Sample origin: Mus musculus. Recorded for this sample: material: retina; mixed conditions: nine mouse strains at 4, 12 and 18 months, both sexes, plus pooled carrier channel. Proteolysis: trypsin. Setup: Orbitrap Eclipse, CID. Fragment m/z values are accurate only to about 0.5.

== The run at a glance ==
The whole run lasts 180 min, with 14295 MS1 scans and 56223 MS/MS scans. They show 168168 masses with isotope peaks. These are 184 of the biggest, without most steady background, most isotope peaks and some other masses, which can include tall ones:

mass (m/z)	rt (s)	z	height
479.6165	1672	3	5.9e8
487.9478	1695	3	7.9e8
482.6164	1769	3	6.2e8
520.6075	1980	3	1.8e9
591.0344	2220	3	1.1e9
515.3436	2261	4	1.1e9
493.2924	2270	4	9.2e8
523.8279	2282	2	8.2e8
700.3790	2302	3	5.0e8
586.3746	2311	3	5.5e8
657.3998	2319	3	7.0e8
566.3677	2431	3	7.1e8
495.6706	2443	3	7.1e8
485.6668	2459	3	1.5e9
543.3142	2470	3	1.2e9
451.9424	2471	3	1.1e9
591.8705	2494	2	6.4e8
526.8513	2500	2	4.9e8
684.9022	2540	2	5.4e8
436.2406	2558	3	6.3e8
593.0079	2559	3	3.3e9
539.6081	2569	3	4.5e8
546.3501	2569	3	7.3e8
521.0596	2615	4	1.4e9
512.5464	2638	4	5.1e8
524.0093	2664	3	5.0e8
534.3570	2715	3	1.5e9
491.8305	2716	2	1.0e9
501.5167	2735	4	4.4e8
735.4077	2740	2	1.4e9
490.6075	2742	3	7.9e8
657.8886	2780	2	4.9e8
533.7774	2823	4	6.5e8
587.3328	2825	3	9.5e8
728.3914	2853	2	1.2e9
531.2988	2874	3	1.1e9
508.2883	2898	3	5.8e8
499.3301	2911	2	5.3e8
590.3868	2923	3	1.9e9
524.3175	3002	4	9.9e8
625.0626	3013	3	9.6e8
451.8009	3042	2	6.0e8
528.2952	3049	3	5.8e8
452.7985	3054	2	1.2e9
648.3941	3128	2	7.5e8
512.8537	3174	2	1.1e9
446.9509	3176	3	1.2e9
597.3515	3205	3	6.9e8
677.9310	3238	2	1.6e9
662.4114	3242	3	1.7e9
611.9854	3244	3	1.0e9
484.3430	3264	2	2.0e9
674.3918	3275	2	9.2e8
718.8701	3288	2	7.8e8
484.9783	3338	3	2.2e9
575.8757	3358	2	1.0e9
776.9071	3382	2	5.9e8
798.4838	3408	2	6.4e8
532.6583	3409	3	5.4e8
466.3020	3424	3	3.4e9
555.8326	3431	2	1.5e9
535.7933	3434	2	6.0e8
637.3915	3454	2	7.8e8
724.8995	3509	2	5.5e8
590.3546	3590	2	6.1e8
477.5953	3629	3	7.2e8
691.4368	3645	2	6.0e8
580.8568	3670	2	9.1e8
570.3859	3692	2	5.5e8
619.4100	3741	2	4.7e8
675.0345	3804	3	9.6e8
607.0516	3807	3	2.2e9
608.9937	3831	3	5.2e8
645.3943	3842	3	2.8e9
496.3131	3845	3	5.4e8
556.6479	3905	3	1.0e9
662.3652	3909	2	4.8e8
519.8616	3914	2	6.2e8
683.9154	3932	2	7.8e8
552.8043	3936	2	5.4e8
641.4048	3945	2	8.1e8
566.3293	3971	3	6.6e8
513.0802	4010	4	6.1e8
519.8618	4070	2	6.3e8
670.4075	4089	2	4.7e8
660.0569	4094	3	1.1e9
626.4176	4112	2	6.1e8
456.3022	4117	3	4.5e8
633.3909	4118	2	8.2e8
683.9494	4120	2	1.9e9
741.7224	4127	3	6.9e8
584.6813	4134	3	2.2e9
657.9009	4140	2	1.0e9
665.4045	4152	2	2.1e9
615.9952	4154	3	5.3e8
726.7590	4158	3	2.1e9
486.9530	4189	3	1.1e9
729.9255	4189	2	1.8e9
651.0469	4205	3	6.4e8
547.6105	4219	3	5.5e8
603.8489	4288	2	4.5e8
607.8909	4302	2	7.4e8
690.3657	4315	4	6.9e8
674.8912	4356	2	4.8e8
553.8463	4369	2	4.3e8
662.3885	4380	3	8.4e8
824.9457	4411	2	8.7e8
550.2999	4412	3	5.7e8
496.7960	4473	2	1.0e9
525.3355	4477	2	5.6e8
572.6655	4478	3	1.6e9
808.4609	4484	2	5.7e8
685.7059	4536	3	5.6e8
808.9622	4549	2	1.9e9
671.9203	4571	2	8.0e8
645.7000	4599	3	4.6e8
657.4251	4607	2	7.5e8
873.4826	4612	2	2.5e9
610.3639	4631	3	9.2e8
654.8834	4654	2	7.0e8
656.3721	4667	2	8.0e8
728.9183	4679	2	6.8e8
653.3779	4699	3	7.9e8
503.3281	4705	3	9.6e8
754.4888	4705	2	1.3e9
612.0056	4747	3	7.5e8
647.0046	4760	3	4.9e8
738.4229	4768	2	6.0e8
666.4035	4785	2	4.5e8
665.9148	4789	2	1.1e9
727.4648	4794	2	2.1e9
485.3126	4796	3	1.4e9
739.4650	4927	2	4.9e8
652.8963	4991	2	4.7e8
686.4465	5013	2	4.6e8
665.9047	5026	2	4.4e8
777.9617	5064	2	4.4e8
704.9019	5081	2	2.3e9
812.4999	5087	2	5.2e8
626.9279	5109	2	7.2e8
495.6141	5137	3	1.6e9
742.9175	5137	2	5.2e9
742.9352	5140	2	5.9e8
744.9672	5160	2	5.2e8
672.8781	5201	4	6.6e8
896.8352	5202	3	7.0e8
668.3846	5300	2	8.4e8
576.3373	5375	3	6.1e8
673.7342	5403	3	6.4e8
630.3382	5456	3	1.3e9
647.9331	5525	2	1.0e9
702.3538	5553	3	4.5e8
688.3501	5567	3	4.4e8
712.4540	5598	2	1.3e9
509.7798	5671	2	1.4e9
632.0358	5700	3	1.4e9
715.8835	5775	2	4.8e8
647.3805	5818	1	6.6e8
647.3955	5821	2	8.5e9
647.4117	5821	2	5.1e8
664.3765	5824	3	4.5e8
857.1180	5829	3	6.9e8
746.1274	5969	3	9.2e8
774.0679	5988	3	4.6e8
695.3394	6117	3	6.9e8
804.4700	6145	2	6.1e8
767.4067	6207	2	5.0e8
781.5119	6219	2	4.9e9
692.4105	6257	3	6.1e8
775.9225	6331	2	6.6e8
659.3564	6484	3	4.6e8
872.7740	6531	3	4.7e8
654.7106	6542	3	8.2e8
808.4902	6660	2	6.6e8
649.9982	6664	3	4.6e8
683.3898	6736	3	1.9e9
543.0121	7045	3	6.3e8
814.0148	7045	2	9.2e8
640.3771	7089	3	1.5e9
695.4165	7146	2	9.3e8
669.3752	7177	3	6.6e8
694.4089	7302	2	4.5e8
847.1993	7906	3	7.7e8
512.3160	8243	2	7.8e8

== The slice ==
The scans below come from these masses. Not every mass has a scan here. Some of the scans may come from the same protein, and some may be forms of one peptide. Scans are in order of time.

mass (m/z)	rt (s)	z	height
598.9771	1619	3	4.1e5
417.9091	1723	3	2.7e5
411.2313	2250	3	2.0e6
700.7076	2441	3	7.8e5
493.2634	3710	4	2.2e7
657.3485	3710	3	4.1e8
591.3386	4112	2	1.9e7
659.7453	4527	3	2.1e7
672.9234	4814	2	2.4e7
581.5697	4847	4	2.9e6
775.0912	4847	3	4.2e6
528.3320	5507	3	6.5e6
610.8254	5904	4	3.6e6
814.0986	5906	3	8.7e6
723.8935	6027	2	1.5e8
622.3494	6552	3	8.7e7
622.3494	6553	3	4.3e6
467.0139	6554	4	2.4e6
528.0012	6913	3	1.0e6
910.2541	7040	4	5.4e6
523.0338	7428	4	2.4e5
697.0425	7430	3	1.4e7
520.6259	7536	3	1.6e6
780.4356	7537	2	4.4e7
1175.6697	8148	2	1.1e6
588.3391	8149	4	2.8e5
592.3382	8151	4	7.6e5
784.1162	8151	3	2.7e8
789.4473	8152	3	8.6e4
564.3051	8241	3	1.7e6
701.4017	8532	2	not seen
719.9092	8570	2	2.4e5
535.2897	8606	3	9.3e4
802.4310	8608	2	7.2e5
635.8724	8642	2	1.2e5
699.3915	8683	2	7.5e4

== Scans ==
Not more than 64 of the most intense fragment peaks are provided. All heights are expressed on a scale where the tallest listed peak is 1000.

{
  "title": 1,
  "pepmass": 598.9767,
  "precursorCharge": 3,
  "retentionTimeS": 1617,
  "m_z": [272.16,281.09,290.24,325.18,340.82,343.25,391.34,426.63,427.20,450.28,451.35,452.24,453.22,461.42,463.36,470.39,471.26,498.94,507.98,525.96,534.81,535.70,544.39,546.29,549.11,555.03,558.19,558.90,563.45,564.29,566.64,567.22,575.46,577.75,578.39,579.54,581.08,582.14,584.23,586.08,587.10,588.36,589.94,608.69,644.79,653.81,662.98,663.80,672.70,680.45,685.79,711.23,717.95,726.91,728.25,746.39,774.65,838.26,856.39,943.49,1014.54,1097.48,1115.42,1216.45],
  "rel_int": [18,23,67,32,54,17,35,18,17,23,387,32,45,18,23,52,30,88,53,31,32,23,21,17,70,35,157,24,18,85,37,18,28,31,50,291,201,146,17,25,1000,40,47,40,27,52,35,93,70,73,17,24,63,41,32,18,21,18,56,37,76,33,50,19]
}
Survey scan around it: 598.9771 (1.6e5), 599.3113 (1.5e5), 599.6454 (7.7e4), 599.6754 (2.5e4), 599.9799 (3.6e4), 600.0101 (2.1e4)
Suggested sequence: EAAAQQQESATTQK(tmtpro)
Reliability: 0.99
Close rivals: none
Protein: Rhodopsin (Rho, P15409)
Fragment ions: [(451.35, "y1"), (579.54, "y2"), (558.19, "b11²⁺"), (663.80, "b13-H2O²⁺"), (498.94, "b10-H2O²⁺"), (1014.54, "b10"), (680.45, "y3"), (856.39, "b8"), (507.98, "b10²⁺"), (1115.42, "b11"), (453.22, "b5-H2O"), (726.91, "y10²⁺"), (943.49, "b9"), (662.98, "y9²⁺"), (1097.48, "b11-H2O"), (534.81, "y7²⁺"), (325.18, "b4-H2O"), (452.24, "y1+i"), (272.16, "b3")]

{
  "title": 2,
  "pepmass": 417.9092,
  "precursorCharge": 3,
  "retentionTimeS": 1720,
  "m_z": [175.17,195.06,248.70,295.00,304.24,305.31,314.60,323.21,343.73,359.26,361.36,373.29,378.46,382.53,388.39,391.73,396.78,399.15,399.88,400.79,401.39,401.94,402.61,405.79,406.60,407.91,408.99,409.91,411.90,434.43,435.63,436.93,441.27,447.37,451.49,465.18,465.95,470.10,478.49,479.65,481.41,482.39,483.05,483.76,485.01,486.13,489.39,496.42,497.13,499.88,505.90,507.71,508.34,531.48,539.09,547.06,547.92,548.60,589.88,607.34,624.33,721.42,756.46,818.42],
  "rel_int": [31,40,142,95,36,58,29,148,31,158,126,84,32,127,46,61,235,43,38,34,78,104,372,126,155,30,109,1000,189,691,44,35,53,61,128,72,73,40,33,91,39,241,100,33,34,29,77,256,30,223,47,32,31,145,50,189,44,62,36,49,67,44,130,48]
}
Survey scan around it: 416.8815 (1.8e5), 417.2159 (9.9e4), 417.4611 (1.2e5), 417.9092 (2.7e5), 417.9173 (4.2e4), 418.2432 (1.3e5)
Suggested sequence: (tmtpro)-EPPQHALR
Reliability: 0.99
Close rivals: none
Protein: Phosphatidylethanolamine-binding protein 1 (Pebp1, P70296)
Fragment ions: [(409.91, "y7²⁺"), (434.43, "b1"), (496.42, "y4"), (359.26, "y3"), (531.48, "b2"), (248.70, "y4²⁺"), (756.46, "b4"), (361.36, "y6²⁺"), (483.05, "b6²⁺"), (624.33, "y5"), (447.37, "b5²⁺"), (818.42, "y7"), (721.42, "y6"), (175.17, "y1")]

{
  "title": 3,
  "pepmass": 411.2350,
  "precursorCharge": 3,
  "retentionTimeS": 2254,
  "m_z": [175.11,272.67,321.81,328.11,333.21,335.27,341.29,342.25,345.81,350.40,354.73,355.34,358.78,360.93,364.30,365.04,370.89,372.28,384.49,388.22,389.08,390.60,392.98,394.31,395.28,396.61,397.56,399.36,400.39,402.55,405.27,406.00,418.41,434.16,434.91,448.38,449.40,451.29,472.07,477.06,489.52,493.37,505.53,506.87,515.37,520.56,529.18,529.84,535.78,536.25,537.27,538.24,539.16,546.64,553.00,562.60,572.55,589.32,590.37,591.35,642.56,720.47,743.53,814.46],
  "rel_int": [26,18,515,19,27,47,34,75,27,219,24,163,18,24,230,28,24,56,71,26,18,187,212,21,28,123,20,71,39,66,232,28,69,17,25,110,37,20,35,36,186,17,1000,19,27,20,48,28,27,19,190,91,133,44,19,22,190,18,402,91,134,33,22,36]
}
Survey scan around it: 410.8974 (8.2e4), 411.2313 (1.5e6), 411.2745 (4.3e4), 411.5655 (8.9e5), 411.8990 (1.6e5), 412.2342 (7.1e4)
Suggested sequence: (tmtpro)-IATHGLC(cam)R
Reliability: 0.99
Close rivals: none
Protein: Protein FAM91A1 (Fam91a1, Q3UVG3)
Fragment ions: [(505.53, "y4"), (321.81, "y5²⁺"), (590.37, "b3"), (364.30, "b4²⁺"), (392.98, "b5²⁺"), (572.55, "b3-H2O"), (390.60, "a1"), (489.52, "b2"), (355.34, "b4-H2O²⁺"), (642.56, "y5"), (448.38, "y3"), (591.35, "b3+i"), (418.41, "b1"), (372.28, "y6²⁺"), (335.27, "y2"), (814.46, "y7"), (175.11, "y1"), (743.53, "y6"), (562.60, "a3")]

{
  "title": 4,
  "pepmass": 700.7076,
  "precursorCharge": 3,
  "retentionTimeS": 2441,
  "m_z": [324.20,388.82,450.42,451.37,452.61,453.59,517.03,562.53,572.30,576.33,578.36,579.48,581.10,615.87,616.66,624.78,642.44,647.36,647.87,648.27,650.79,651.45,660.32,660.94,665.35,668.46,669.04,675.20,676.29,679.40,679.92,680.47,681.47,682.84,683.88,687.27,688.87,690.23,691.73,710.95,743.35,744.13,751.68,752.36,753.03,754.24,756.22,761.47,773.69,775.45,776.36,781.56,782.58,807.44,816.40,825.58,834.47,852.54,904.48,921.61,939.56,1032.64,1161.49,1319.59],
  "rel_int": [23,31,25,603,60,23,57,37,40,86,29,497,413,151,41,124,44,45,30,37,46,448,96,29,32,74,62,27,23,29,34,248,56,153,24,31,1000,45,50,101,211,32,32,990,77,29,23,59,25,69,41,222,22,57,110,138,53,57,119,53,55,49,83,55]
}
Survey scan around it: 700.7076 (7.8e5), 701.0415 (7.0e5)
Compared with scan 1, this peptide measures about 305.19 Da heavier. Shared peaks include that scan's y1, y2 and y3. Shifted by that mass, divided by the ion's charge: that scan's b8 to 1161.49, b10 to 1319.59, b10²⁺ to 660.32, b11²⁺ to 710.95.
Suggested sequence: (tmtpro)-EAAAQ(deam)QQESATTQK(tmtpro)
Reliability: 0.65
Close rivals: (tmtpro)-EAAAQQ(deam)QESATTQK(tmtpro) (0.30)
These differ only in where the modification sits.
Protein: Rhodopsin (Rho, P15409)
Fragment ions (first sequence): [(752.36, "b12-H2O²⁺"), (451.37, "y1"), (579.48, "y2"), (651.45, "b10-H2O²⁺"), (581.10, "b8²⁺"), (680.47, "y3"), (781.56, "y4"), (615.87, "b9-H2O²⁺"), (825.58, "b13²⁺"), (624.78, "b9²⁺"), (904.48, "b6"), (816.40, "b13-H2O²⁺"), (710.95, "b11²⁺"), (660.32, "b10²⁺"), (576.33, "b3"), (1161.49, "b8"), (761.47, "b12²⁺"), (852.54, "y5"), (681.47, "y3+i"), (1319.59, "b10"), (939.56, "y6"), (921.61, "y6-H2O"), (1032.64, "b7"), (647.36, "b4"), (572.30, "b8-H2O²⁺"), (782.58, "y4+i")]

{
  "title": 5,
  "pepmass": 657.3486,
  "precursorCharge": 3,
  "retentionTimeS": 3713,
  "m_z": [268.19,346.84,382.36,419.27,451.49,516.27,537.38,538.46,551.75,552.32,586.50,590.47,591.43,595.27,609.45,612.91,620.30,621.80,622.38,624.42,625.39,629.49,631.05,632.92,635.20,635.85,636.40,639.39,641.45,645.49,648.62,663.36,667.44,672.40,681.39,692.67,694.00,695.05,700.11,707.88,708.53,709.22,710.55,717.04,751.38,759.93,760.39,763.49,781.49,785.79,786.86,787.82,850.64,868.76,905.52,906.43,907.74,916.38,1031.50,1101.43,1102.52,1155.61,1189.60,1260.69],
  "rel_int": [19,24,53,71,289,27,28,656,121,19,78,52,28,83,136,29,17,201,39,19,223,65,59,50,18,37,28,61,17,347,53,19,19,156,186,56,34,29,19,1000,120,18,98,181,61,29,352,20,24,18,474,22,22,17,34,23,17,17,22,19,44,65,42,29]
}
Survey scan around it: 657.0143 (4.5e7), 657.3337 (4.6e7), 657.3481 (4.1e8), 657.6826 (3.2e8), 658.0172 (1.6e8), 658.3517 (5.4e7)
Suggested sequence: (tmtpro)-NPLGDDDASATASK(tmtpro)
Reliability: 0.99
Close rivals: none
Protein: Rhodopsin (Rho, P15409)
Fragment ions: [(707.88, "b12-H2O²⁺"), (538.46, "y2"), (760.39, "b13²⁺"), (451.49, "y1"), (621.80, "b10-H2O²⁺"), (681.39, "b11²⁺"), (717.04, "b12²⁺"), (672.40, "b11-H2O²⁺"), (609.45, "y3"), (551.75, "b8²⁺"), (710.55, "y4"), (595.27, "b9²⁺"), (586.50, "b9-H2O²⁺"), (419.27, "b1"), (629.49, "b3"), (631.05, "b10²⁺"), (1102.52, "b8"), (1189.60, "b9"), (1260.69, "b10"), (781.49, "y5"), (1031.50, "b7"), (850.64, "y6-H2O")]

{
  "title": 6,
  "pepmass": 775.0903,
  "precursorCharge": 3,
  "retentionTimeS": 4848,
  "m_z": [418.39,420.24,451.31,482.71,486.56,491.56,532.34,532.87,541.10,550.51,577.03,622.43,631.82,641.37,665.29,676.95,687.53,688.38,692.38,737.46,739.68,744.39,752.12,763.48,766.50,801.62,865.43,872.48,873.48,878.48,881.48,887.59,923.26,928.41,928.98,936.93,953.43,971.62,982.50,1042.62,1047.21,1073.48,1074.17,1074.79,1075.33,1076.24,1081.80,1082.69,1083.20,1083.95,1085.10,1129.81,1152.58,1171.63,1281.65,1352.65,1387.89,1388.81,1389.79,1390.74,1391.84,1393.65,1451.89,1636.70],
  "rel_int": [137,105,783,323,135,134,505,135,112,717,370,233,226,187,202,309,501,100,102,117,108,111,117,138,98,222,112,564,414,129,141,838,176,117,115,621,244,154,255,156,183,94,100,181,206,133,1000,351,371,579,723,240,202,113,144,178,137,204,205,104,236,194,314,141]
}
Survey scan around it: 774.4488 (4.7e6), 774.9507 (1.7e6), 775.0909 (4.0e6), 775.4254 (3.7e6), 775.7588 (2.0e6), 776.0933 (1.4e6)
Suggested sequence: (tmtpro)-IC(cam)SSETVAEAVANHVK(tmtpro)
Reliability: 0.99
Close rivals: none
Protein: Interphotoreceptor matrix proteoglycan 2 (Impg2, Q80XH2)
Fragment ions: [(1081.80, "b7"), (887.59, "b14²⁺"), (451.31, "y1"), (550.51, "y2"), (936.93, "b15²⁺"), (872.48, "y5"), (687.53, "y3"), (577.03, "b8²⁺"), (1082.69, "b7+i"), (1451.89, "b11"), (676.95, "b10²⁺"), (982.50, "b6"), (953.43, "y15²⁺"), (801.62, "y4"), (1152.58, "b8"), (665.29, "b3"), (641.37, "b9²⁺"), (1352.65, "b10"), (1042.62, "y7"), (971.62, "y6"), (1281.65, "b9"), (881.48, "b5"), (418.39, "b1"), (486.56, "y6²⁺"), (878.48, "b14-H2O²⁺"), (1171.63, "y8"), (688.38, "y3+i")]

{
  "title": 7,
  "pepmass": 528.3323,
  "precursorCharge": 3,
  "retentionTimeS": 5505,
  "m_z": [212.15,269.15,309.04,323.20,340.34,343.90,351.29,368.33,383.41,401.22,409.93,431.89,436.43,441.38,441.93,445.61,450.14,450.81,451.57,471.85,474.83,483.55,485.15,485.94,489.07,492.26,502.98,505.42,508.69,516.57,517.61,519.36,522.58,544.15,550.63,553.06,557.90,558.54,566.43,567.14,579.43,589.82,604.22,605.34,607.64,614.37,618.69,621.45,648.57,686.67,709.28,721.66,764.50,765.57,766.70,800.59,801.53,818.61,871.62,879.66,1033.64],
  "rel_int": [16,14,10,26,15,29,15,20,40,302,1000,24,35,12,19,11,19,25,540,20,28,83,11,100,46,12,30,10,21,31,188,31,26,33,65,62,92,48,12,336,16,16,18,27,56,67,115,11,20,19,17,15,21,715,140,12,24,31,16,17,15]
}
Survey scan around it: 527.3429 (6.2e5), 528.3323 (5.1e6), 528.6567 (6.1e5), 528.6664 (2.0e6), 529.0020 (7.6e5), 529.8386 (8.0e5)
Suggested sequence: (tmtpro)-SILFPNGVK(tmtpro)
Reliability: 0.99
Close rivals: none
Protein: Interphotoreceptor matrix proteoglycan 2 (Impg2, Q80XH2)
Fragment ions: [(409.93, "y5²⁺"), (765.57, "b4"), (451.57, "y1"), (567.14, "b8²⁺"), (517.61, "b7²⁺"), (766.70, "b4+i"), (618.69, "b3"), (557.90, "b8-H2O²⁺"), (483.55, "y6²⁺"), (550.63, "y2"), (607.64, "y3"), (489.07, "b6²⁺"), (383.41, "b4²⁺"), (818.61, "y5"), (431.89, "b5²⁺"), (508.69, "b7-H2O²⁺")]

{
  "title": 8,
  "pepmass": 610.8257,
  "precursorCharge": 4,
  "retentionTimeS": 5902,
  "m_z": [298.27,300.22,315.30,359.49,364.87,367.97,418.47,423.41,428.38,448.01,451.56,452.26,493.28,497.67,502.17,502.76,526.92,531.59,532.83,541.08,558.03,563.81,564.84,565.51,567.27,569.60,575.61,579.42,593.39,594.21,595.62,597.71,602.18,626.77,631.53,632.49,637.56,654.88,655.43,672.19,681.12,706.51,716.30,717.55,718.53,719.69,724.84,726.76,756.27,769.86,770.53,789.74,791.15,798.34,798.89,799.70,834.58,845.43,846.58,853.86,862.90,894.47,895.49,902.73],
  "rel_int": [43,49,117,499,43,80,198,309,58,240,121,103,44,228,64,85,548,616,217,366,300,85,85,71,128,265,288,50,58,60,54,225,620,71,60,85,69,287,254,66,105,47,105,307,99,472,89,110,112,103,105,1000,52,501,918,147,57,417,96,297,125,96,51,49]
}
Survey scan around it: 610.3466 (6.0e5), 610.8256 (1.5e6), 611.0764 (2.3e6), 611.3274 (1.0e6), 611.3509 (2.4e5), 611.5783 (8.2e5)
Suggested sequence: (tmtpro)-ILWQGTEDLSVPGVEHEAR
Reliability: 0.99
Close rivals: none
Protein: Retinal rod rhodopsin-sensitive cGMP 3',5'-cyclic phosphodiesterase subunit delta (Pde6d, O55057)
Fragment ions: [(531.59, "b2"), (798.34, "y15²⁺"), (719.69, "y13²⁺"), (845.43, "b4"), (541.08, "y10²⁺"), (717.55, "b3"), (575.61, "y16³⁺"), (654.88, "y12²⁺"), (448.01, "y8²⁺"), (497.67, "y9²⁺"), (597.71, "y11²⁺"), (418.47, "b1"), (862.90, "y16²⁺"), (681.12, "b9²⁺"), (769.86, "y14²⁺"), (718.53, "b3+i"), (846.58, "b4+i"), (894.47, "y8"), (724.84, "b10²⁺"), (895.49, "y8+i"), (902.73, "b5")]

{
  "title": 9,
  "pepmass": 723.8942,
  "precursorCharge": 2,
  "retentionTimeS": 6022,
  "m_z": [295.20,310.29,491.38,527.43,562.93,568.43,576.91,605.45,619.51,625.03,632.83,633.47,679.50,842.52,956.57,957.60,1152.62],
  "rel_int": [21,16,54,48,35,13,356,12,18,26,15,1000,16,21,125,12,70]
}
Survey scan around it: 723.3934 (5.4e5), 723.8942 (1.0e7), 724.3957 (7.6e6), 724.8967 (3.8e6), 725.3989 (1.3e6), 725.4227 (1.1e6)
Suggested sequence: (tmtpro)-SSSIYNPVIY
Reliability: 0.90
Close rivals: none
Protein: Rhodopsin (Rho, P15409)
Fragment ions: [(956.57, "b6"), (1152.62, "b8"), (491.38, "y4"), (842.52, "b5"), (295.20, "y2"), (679.50, "b4"), (957.60, "b6+i")]

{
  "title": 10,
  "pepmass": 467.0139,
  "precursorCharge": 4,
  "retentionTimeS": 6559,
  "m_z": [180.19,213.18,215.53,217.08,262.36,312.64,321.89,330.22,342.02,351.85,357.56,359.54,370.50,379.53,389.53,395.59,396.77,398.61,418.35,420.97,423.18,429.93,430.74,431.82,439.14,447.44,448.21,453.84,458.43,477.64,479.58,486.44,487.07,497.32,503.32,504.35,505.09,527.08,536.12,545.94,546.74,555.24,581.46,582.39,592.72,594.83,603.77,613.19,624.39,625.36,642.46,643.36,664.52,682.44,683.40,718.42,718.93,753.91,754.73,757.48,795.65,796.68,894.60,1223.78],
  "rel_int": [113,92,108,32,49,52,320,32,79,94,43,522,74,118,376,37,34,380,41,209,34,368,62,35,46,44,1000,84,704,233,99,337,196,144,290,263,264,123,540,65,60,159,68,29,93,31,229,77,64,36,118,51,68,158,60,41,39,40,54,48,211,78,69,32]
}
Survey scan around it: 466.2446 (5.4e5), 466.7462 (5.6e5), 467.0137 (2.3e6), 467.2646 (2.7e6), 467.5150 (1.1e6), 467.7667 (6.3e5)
Suggested sequence: (tmtpro)-LYTLVLTDPDAPSR
Reliability: 0.99
Close rivals: none
Protein: Phosphatidylethanolamine-binding protein 1 (Pebp1, P70296)
Fragment ions: [(448.21, "b5²⁺"), (536.12, "y10²⁺"), (359.54, "y3"), (398.61, "b4²⁺"), (429.93, "y8²⁺"), (486.44, "y9²⁺"), (321.89, "y6²⁺"), (603.77, "b8-H2O²⁺"), (795.65, "b4"), (420.97, "y8-H2O²⁺"), (555.24, "b7²⁺"), (682.44, "b3"), (527.08, "y10-H2O²⁺"), (379.53, "y7²⁺"), (642.46, "y6"), (180.19, "y3²⁺"), (592.72, "y11²⁺"), (796.68, "b4+i"), (894.60, "b5"), (664.52, "b3-H2O"), (581.46, "b2"), (545.94, "b7-H2O²⁺"), (624.39, "y6-H2O"), (683.40, "b3+i"), (643.36, "y6+i"), (262.36, "y2"), (757.48, "y7"), (418.35, "b1"), (718.42, "b10²⁺"), (1223.78, "b8"), (582.39, "b2+i")]

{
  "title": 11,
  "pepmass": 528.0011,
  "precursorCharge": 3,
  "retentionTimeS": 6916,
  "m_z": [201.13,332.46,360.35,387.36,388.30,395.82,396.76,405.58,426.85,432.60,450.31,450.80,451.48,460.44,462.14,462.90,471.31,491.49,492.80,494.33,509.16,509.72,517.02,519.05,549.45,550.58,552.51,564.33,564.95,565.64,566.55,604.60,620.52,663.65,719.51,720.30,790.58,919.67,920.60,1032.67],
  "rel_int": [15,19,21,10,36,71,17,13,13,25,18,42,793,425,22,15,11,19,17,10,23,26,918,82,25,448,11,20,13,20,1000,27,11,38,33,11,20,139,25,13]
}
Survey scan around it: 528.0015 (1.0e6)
Suggested sequence: (tmtpro)-LMAVAELVK(tmtpro)
Reliability: 0.99
Close rivals: none
Protein: CWF19-like protein 1 (Cwf19l1, Q8CI33)
Fragment ions: [(566.55, "b8²⁺"), (517.02, "b7²⁺"), (451.48, "y1"), (550.58, "y2"), (460.44, "b6²⁺"), (919.67, "b6"), (395.82, "b5²⁺"), (663.65, "y3"), (719.51, "b4"), (432.60, "y5²⁺"), (549.45, "b2"), (920.60, "b6+i"), (360.35, "b4²⁺"), (790.58, "b5"), (620.52, "b3")]

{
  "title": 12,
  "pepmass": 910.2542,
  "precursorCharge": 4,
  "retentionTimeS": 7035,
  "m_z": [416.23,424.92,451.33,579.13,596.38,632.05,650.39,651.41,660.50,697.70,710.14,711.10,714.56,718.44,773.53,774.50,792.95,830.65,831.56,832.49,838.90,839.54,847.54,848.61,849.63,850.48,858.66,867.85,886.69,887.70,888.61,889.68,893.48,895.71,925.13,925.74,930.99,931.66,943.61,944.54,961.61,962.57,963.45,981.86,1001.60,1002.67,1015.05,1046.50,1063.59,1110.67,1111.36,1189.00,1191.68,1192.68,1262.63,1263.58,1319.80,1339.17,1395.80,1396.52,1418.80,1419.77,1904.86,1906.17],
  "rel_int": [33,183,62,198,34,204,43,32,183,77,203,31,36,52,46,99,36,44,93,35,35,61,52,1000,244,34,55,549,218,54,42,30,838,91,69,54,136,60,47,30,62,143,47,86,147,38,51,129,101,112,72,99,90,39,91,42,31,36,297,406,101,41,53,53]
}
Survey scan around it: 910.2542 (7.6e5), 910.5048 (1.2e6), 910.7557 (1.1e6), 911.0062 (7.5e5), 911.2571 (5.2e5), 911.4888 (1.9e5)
Suggested sequence: (tmtpro)-NIADLMTQAGVEELDPENK(tmtpro)IPTAQK(tmtpro)
Reliability: 0.99
Close rivals: none
Protein: Heat shock factor-binding protein 1 (Hsbp1, Q9CQZ1)
Fragment ions: [(848.61, "y5"), (867.85, "y10²⁺"), (849.63, "y5+i"), (886.69, "b14-H2O²⁺"), (632.05, "b9²⁺"), (710.14, "b11²⁺"), (424.92, "y5²⁺"), (660.50, "b10²⁺"), (1001.60, "b16²⁺"), (962.57, "b6"), (1046.50, "y13²⁺ or b7-NH3"), (1110.67, "y14²⁺"), (1063.59, "b7"), (1418.80, "b11"), (1189.00, "y16²⁺"), (774.50, "b12²⁺"), (831.56, "b5"), (895.71, "b14²⁺"), (1262.63, "b9"), (1191.68, "b8"), (981.86, "y12²⁺"), (925.13, "y11²⁺"), (451.33, "y1"), (961.61, "y6"), (1904.86, "b15"), (718.44, "b4"), (943.61, "y6-H2O"), (963.45, "b6+i"), (650.39, "y3"), (1263.58, "b9+i"), (1419.77, "b11+i"), (1192.68, "b8+i"), (838.90, "b13²⁺"), (832.49, "b5+i"), (1319.80, "b10")]

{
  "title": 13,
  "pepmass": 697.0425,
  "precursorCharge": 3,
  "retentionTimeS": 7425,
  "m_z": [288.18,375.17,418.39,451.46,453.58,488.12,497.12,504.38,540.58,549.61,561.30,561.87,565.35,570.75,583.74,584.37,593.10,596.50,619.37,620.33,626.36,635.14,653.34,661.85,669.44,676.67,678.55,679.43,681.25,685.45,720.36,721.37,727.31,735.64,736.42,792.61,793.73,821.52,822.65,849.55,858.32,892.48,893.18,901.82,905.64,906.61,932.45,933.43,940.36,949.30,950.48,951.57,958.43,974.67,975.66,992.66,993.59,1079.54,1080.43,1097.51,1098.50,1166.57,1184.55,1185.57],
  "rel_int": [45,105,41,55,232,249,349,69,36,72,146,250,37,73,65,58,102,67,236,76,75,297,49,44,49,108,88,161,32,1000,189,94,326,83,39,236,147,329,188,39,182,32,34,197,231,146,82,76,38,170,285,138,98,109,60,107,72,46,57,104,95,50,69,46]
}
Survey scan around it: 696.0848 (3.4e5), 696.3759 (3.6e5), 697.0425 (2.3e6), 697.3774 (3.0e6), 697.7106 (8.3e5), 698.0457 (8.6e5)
Suggested sequence: (tmtpro)-LFIGGLSFETTDESLR
Reliability: 0.99
Close rivals: none
Protein: Heterogeneous nuclear ribonucleoprotein A1 (Hnrnpa1, P49312)
Fragment ions: [(685.45, "b10²⁺"), (497.12, "b7²⁺"), (821.52, "y7"), (727.31, "b11-H2O²⁺"), (635.14, "b9²⁺"), (950.48, "y8"), (792.61, "b5"), (619.37, "y5"), (453.58, "b6²⁺"), (905.64, "b6"), (901.82, "b14²⁺"), (720.36, "y6"), (822.65, "y7+i"), (858.32, "b13²⁺"), (906.61, "b6+i"), (951.57, "y8+i"), (974.67, "b7-H2O"), (676.67, "b10-H2O²⁺"), (992.66, "b7"), (375.17, "y3"), (1097.51, "y9"), (593.10, "y10²⁺"), (958.43, "b15²⁺"), (721.37, "y6+i"), (678.55, "b3"), (932.45, "y8-H2O"), (620.33, "y5+i"), (993.59, "b7+i"), (1184.55, "y10"), (504.38, "y4"), (975.66, "b7-H2O+i"), (1166.57, "y10-H2O"), (1079.54, "y9-H2O"), (1185.57, "y10+i"), (288.18, "y2"), (418.39, "b1"), (565.35, "b2"), (892.48, "b14-H2O²⁺")]

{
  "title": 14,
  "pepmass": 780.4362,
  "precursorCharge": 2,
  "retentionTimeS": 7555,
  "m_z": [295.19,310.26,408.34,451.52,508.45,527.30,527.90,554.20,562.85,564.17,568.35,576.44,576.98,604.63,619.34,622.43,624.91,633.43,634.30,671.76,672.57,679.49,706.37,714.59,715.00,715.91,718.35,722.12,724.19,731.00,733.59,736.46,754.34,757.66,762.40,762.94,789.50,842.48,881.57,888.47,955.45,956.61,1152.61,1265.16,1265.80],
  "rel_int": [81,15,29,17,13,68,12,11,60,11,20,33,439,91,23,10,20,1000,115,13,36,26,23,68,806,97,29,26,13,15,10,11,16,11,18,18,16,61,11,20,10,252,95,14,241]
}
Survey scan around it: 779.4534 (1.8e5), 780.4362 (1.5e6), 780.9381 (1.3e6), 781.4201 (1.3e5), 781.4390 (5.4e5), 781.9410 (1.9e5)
Relative to scan 9, this peptide measures about 113.08 Da heavier. The peaks in common include scan 9's b4, b5, b6 and b8. Moved by the same mass: that scan's y2 to 408.34 (y3 here), y4 to 604.63 (y5 here).
Suggested sequence: (tmtpro)-SSSIYNPVIYI
Reliability: 0.99
Close rivals: none
Protein: Rhodopsin (Rho, P15409)
Fragment ions: [(956.61, "b6"), (1265.80, "b9"), (1152.61, "b8"), (604.63, "y5"), (295.19, "y2"), (842.48, "b5"), (718.35, "y6"), (408.34, "y3"), (679.49, "b4")]

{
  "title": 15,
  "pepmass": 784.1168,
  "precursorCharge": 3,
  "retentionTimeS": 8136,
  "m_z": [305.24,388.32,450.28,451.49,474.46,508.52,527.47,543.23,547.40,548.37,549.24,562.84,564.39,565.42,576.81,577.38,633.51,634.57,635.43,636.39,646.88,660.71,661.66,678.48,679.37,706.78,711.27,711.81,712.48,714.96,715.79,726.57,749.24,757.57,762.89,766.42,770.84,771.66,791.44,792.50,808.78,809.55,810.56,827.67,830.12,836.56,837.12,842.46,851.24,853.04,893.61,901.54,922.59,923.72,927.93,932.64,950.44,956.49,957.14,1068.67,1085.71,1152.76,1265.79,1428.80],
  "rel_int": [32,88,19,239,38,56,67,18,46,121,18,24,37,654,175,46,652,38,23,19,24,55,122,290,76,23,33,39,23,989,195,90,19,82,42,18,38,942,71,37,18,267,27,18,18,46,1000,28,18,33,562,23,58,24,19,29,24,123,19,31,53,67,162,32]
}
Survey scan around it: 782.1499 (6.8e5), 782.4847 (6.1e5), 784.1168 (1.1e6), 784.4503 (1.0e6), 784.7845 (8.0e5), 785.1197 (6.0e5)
Relative to scan 14, the neutral mass is about 790.47 Da heavier. The peaks in common include scan 14's b5, b6, b8 and b9. Shifted by that mass: scan 14's y2 to 1085.71 (y6 here).
Suggested sequence: (tmtpro)-SSSIYNPVIYIMLNK(tmtpro)
Reliability: 0.99
Close rivals: none
Protein: Rhodopsin (Rho, P15409)
Fragment ions: [(714.96, "b10²⁺"), (771.66, "b11²⁺"), (565.42, "y2"), (633.51, "b9²⁺"), (678.48, "y3"), (809.55, "y4"), (451.49, "y1"), (576.81, "b8²⁺"), (1265.79, "b9"), (956.49, "b6"), (548.37, "b3-H2O or y2-NH3"), (791.44, "y4-H2O"), (1152.76, "b8"), (527.47, "b7²⁺"), (922.59, "y5"), (1085.71, "y6"), (836.56, "y11²⁺"), (547.40, "y2-H2O"), (1428.80, "b10"), (1068.67, "y6-NH3"), (842.46, "b5"), (810.56, "y4+i"), (923.72, "y5+i")]

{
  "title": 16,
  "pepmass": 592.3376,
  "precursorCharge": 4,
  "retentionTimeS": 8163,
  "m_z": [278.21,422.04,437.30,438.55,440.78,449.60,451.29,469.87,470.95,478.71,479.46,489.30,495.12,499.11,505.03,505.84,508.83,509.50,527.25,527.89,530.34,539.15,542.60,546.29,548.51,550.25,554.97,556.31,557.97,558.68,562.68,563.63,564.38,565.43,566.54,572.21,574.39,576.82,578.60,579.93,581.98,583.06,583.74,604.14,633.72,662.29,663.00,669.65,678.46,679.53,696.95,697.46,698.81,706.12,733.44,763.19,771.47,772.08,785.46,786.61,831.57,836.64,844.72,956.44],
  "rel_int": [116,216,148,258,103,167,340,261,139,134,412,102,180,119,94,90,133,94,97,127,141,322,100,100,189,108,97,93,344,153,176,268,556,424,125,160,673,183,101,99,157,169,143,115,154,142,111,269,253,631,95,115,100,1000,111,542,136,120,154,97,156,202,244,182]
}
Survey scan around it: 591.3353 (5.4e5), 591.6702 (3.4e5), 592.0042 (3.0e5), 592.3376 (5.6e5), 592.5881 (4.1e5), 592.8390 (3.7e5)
Relative to scan 15, this peptide measures about 15.99 Da heavier. The peaks in common include scan 15's b6, b7²⁺, b8²⁺, b9²⁺, b11²⁺ and y3. Moved by the same mass, divided by the ion's charge: that scan's y11²⁺ to 844.72.
Suggested sequence: (tmtpro)-SSSIYNPVIYIM(ox)LNK(tmtpro)
Reliability: 0.99
Close rivals: none
Protein: Rhodopsin (Rho, P15409)
Fragment ions: [(706.12, "y9²⁺"), (679.53, "b4"), (763.19, "y10²⁺"), (479.46, "b2"), (451.29, "y1 or a2"), (678.46, "y3"), (844.72, "y11²⁺"), (576.82, "b8²⁺"), (956.44, "b6"), (633.72, "b9²⁺"), (771.47, "b11²⁺"), (527.25, "b7²⁺")]

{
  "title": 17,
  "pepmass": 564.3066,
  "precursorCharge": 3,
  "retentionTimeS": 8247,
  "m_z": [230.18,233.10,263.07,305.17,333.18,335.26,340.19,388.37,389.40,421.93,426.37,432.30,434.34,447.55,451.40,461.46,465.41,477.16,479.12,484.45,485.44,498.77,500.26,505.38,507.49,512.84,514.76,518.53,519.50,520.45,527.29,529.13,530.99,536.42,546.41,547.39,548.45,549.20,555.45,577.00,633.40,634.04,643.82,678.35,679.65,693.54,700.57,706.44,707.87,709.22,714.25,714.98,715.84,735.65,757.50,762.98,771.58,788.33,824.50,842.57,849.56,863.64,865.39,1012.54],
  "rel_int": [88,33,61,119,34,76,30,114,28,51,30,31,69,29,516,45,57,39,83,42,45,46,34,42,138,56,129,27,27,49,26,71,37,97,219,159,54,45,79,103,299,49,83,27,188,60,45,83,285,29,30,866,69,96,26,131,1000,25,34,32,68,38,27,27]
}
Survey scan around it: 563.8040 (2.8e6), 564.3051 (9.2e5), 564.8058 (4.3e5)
Against scan 14, this peptide measures about 131.04 Da heavier. The peaks in common include that scan's b4 and b5. Moved by the same mass: scan 14's y2 to 426.37 (y3 here), y5 to 735.65 (y6 here), y6 to 849.56 (y7 here).
Suggested sequence: (tmtpro)-SSSIYNPVIYIM
Reliability: 0.90
Close rivals: none
Protein: Rhodopsin (Rho, P15409)
Fragment ions: [(771.58, "b11²⁺"), (714.98, "b10²⁺"), (451.40, "a2"), (633.40, "b9²⁺"), (679.65, "b4"), (577.00, "b8²⁺"), (735.65, "y6"), (479.12, "b6²⁺"), (849.56, "y7"), (461.46, "b2-H2O"), (842.57, "b5"), (426.37, "y3")]

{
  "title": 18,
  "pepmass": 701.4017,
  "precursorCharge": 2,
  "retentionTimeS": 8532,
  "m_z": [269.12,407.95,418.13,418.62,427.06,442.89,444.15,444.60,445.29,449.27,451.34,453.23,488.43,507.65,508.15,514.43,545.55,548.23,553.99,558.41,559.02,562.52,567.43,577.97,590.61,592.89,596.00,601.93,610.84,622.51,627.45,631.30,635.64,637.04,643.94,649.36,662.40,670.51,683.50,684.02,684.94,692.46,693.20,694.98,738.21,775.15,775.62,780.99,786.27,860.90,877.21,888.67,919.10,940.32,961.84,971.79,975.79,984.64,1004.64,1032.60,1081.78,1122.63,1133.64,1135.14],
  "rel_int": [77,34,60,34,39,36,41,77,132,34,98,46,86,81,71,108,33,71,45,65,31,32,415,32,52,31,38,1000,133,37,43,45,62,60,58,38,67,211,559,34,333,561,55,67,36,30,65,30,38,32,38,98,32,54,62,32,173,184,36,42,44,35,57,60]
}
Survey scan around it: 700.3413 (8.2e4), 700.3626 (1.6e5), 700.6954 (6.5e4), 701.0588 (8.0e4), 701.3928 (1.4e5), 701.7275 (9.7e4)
Suggested sequence: (tmtpro)-IPFLLSGTSY
Reliability: 0.99
Close rivals: none
Protein: Trifunctional enzyme subunit beta, mitochondrial (Hadhb, Q99JY0)
Fragment ions: [(692.46, "precursor-H2O²⁺"), (984.64, "y9"), (975.79, "b6"), (514.43, "y5"), (888.67, "b5"), (269.12, "y2"), (662.40, "b3"), (775.62, "b4"), (1133.64, "b8"), (627.45, "y6"), (1032.60, "b7")]

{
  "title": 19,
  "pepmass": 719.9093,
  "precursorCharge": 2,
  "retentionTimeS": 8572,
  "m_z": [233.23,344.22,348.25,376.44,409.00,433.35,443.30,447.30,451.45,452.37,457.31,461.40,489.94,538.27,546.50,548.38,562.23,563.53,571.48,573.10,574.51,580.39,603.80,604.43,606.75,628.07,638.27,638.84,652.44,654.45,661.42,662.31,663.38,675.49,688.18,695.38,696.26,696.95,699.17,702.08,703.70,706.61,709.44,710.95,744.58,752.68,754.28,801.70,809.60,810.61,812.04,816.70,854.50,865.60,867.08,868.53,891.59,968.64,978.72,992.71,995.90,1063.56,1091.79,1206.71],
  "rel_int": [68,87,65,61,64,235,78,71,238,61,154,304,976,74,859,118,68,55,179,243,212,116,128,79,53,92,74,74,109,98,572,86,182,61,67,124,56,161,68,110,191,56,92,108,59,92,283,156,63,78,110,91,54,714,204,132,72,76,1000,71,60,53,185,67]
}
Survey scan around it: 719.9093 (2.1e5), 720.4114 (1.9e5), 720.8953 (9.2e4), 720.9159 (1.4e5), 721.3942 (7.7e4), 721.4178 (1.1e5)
Suggested sequence: (tmtpro)-AATFGLILDDV
Reliability: 0.99
Close rivals: none
Protein: Prohibitin 1 (Phb1, P67778)
Fragment ions: [(978.72, "b7"), (865.60, "b6"), (461.40, "y4"), (574.51, "y5"), (1091.79, "b8"), (695.38, "b4"), (548.38, "b3"), (710.95, "precursor-H2O²⁺"), (752.68, "b5"), (443.30, "y4-H2O"), (891.59, "y8"), (447.30, "b2"), (992.71, "y9"), (233.23, "y2"), (1206.71, "b9"), (348.25, "y3"), (376.44, "b1"), (744.58, "y7"), (696.26, "b4+i"), (1063.56, "y10")]

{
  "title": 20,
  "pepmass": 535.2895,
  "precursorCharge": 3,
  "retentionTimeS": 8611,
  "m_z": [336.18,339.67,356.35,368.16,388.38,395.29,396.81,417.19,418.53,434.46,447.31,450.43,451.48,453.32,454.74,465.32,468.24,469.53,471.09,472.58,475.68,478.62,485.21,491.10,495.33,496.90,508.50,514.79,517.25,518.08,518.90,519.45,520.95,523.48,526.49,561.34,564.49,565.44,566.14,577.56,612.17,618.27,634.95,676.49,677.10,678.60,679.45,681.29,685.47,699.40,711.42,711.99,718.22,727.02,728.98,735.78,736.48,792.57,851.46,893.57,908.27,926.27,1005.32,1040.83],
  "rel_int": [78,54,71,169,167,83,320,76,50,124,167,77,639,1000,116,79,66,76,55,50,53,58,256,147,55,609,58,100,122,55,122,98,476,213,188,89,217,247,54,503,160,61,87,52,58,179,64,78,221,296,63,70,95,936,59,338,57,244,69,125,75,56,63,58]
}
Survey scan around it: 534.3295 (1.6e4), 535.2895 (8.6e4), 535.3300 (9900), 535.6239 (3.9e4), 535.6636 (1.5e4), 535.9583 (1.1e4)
Relative to scan 13, the neutral mass is about 485.26 Da lighter. The peaks in common include scan 13's b1, b2, b3, b5, b6²⁺, b7²⁺, b9²⁺ and b10²⁺. Moved by the same mass: that scan's y7 to 336.18 (y3 here), y8 to 465.32 (y4 here), y9 to 612.17 (y5 here), y10 to 699.40 (y6 here).
Suggested sequence: (tmtpro)-LFIGGLSFETTD
Reliability: 0.90
Close rivals: none
Protein: Heterogeneous nuclear ribonucleoprotein A1 (Hnrnpa1, P49312) (or a close relative)
Fragment ions: [(453.32, "b6²⁺"), (727.02, "b11-H2O²⁺"), (496.90, "b7²⁺"), (735.78, "b11²⁺ or b4"), (396.81, "b5²⁺"), (699.40, "y6"), (565.44, "b2"), (792.57, "b5"), (685.47, "b10²⁺"), (678.60, "b3"), (447.31, "y4-H2O"), (612.17, "y5"), (634.95, "b9²⁺"), (465.32, "y4"), (336.18, "y3"), (679.45, "b3+i"), (418.53, "b1")]

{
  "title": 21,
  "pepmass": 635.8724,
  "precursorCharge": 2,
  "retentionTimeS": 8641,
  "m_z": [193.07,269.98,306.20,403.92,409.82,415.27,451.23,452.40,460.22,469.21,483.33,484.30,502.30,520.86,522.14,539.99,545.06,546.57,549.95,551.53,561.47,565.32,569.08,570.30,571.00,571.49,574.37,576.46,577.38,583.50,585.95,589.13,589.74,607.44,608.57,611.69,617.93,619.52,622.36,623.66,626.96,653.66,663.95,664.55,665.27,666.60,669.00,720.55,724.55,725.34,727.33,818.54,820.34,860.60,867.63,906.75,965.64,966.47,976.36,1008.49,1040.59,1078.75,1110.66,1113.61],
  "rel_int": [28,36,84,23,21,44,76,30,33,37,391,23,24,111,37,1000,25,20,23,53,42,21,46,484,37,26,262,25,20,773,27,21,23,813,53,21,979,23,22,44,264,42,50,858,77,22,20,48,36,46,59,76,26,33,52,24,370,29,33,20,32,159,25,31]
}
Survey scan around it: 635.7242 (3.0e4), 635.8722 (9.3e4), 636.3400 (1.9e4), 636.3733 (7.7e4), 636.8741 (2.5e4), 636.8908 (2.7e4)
Suggested sequence: (tmtpro)-VFLPGFLSS
Reliability: 0.99
Close rivals: none
Protein: A-kinase anchor protein 10, mitochondrial (Akap10, O88845)
Fragment ions: [(664.55, "b3"), (607.44, "y6"), (965.64, "b6"), (626.96, "precursor-H2O²⁺"), (1078.75, "b7"), (306.20, "y3"), (818.54, "b5"), (551.53, "b2"), (608.57, "y6+i"), (867.63, "y8"), (720.55, "y7"), (966.47, "b6+i"), (193.07, "y2")]

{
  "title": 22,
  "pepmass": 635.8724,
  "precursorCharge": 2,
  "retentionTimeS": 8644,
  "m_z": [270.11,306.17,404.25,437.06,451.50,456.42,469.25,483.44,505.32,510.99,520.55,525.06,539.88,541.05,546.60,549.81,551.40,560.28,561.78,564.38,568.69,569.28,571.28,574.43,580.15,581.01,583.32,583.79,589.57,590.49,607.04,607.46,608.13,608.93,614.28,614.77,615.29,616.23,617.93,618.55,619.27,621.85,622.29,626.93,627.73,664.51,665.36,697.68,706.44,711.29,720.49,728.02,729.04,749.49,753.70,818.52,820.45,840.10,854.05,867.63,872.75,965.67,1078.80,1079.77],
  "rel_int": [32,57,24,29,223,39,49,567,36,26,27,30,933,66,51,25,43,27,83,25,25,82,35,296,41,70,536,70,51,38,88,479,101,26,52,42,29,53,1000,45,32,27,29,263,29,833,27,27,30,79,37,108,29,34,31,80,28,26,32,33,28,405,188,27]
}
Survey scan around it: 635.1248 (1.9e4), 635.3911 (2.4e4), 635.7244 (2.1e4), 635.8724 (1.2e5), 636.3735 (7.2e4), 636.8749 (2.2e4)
Same precursor as scan 21 and at about the same time. Recurring here: that scan's b3, b5, b6, b7, y3, y6, y7 and y8.
Suggested sequence: (tmtpro)-VFLPGFLSS
Reliability: 0.99
Close rivals: none
Protein: A-kinase anchor protein 10, mitochondrial (Akap10, O88845)
Fragment ions: [(664.51, "b3"), (607.46, "y6"), (965.67, "b6"), (626.93, "precursor-H2O²⁺"), (1078.80, "b7"), (818.52, "b5"), (306.17, "y3"), (551.40, "b2"), (720.49, "y7"), (867.63, "y8"), (665.36, "b3+i"), (1079.77, "b7+i"), (404.25, "b1")]

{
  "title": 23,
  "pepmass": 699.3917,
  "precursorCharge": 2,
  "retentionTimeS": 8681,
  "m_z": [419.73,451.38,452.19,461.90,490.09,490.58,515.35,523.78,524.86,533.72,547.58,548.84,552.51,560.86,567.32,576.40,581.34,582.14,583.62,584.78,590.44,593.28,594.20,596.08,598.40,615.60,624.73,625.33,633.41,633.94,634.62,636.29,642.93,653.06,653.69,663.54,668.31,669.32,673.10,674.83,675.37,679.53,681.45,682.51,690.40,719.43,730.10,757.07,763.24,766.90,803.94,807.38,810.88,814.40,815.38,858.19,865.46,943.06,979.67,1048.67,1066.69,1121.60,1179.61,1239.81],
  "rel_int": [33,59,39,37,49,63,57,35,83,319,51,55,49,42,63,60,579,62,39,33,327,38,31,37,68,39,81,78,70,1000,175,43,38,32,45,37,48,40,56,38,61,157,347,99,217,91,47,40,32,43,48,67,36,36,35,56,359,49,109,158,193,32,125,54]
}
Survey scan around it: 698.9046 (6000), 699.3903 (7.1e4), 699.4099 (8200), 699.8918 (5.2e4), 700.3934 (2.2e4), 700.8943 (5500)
Suggested sequence: (tmtpro)-FNIWGGSLSL
Reliability: 0.99
Close rivals: none
Protein: Trifunctional enzyme subunit beta, mitochondrial (Hadhb, Q99JY0)
Fragment ions: [(865.46, "b4"), (690.40, "precursor-H2O²⁺"), (1066.69, "b7"), (1048.67, "b7-H2O"), (679.53, "b3"), (1179.61, "b8"), (979.67, "b6"), (719.43, "y7"), (515.35, "y6-H2O")]

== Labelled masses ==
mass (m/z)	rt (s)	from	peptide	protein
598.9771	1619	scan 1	EAAAQQQESATTQK(tmtpro)	Rho
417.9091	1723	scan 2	(tmtpro)-EPPQHALR	Pebp1
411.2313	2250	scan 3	(tmtpro)-IATHGLC(cam)R	Fam91a1
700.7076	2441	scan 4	(tmtpro)-EAAAQ(deam)QQESATTQK(tmtpro) (site uncertain)	Rho
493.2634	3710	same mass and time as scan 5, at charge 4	(tmtpro)-NPLGDDDASATASK(tmtpro)	Rho
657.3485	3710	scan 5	(tmtpro)-NPLGDDDASATASK(tmtpro)	Rho
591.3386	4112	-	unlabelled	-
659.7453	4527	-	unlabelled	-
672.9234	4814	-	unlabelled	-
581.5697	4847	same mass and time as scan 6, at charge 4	(tmtpro)-IC(cam)SSETVAEAVANHVK(tmtpro)	Impg2
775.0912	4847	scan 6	(tmtpro)-IC(cam)SSETVAEAVANHVK(tmtpro)	Impg2
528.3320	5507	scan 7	(tmtpro)-SILFPNGVK(tmtpro)	Impg2
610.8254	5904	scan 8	(tmtpro)-ILWQGTEDLSVPGVEHEAR	Pde6d
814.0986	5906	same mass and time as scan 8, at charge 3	(tmtpro)-ILWQGTEDLSVPGVEHEAR	Pde6d
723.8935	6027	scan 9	(tmtpro)-SSSIYNPVIY	Rho
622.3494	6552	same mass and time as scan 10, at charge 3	(tmtpro)-LYTLVLTDPDAPSR	Pebp1
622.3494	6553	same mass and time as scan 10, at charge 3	(tmtpro)-LYTLVLTDPDAPSR	Pebp1
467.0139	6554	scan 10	(tmtpro)-LYTLVLTDPDAPSR	Pebp1
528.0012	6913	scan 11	(tmtpro)-LMAVAELVK(tmtpro)	Cwf19l1
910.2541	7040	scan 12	(tmtpro)-NIADLMTQAGVEELDPENK(tmtpro)IPTAQK(tmtpro)	Hsbp1
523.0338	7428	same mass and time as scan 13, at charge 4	(tmtpro)-LFIGGLSFETTDESLR	Hnrnpa1
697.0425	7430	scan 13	(tmtpro)-LFIGGLSFETTDESLR	Hnrnpa1
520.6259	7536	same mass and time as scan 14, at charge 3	(tmtpro)-SSSIYNPVIYI	Rho
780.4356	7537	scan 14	(tmtpro)-SSSIYNPVIYI	Rho
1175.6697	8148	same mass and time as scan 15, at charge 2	(tmtpro)-SSSIYNPVIYIMLNK(tmtpro)	Rho
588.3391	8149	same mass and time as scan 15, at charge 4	(tmtpro)-SSSIYNPVIYIMLNK(tmtpro)	Rho
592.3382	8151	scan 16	(tmtpro)-SSSIYNPVIYIM(ox)LNK(tmtpro)	Rho
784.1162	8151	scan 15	(tmtpro)-SSSIYNPVIYIMLNK(tmtpro)	Rho
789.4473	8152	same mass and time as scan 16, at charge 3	(tmtpro)-SSSIYNPVIYIM(ox)LNK(tmtpro)	Rho
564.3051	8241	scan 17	(tmtpro)-SSSIYNPVIYIM	Rho
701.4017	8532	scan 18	(tmtpro)-IPFLLSGTSY	Hadhb
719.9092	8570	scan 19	(tmtpro)-AATFGLILDDV	Phb1
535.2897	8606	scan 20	(tmtpro)-LFIGGLSFETTD	Hnrnpa1 (or a close relative)
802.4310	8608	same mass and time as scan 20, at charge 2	(tmtpro)-LFIGGLSFETTD	Hnrnpa1 (or a close relative)
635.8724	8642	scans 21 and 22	(tmtpro)-VFLPGFLSS	Akap10
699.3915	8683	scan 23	(tmtpro)-FNIWGGSLSL	Hadhb

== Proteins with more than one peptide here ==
- Scans 1, 4, 5, 9, 14, 15, 16 and 17: 6 peptides of Rhodopsin (Rho, P15409). These scans cover residues 232-245, 297-311 and 326-339 of its 348 residues.
- Scans 2 and 10: 2 peptides of Phosphatidylethanolamine-binding protein 1 (Pebp1, P70296). These scans cover residues 19-26 and 63-76 of its 187 residues.
- Scans 6 and 7: 2 peptides of Interphotoreceptor matrix proteoglycan 2 (Impg2, Q80XH2). These scans cover residues 75-99 of its 1243 residues.
- Scans 13 and 20: 2 peptides of Heterogeneous nuclear ribonucleoprotein A1 (Hnrnpa1, P49312). These scans cover residues 16-31 of its 320 residues. 1 of the peptides could also come from a close relative.
- Scans 18 and 23: 2 peptides of Trifunctional enzyme subunit beta, mitochondrial (Hadhb, Q99JY0). These scans cover residues 63-72 and 418-427 of its 475 residues.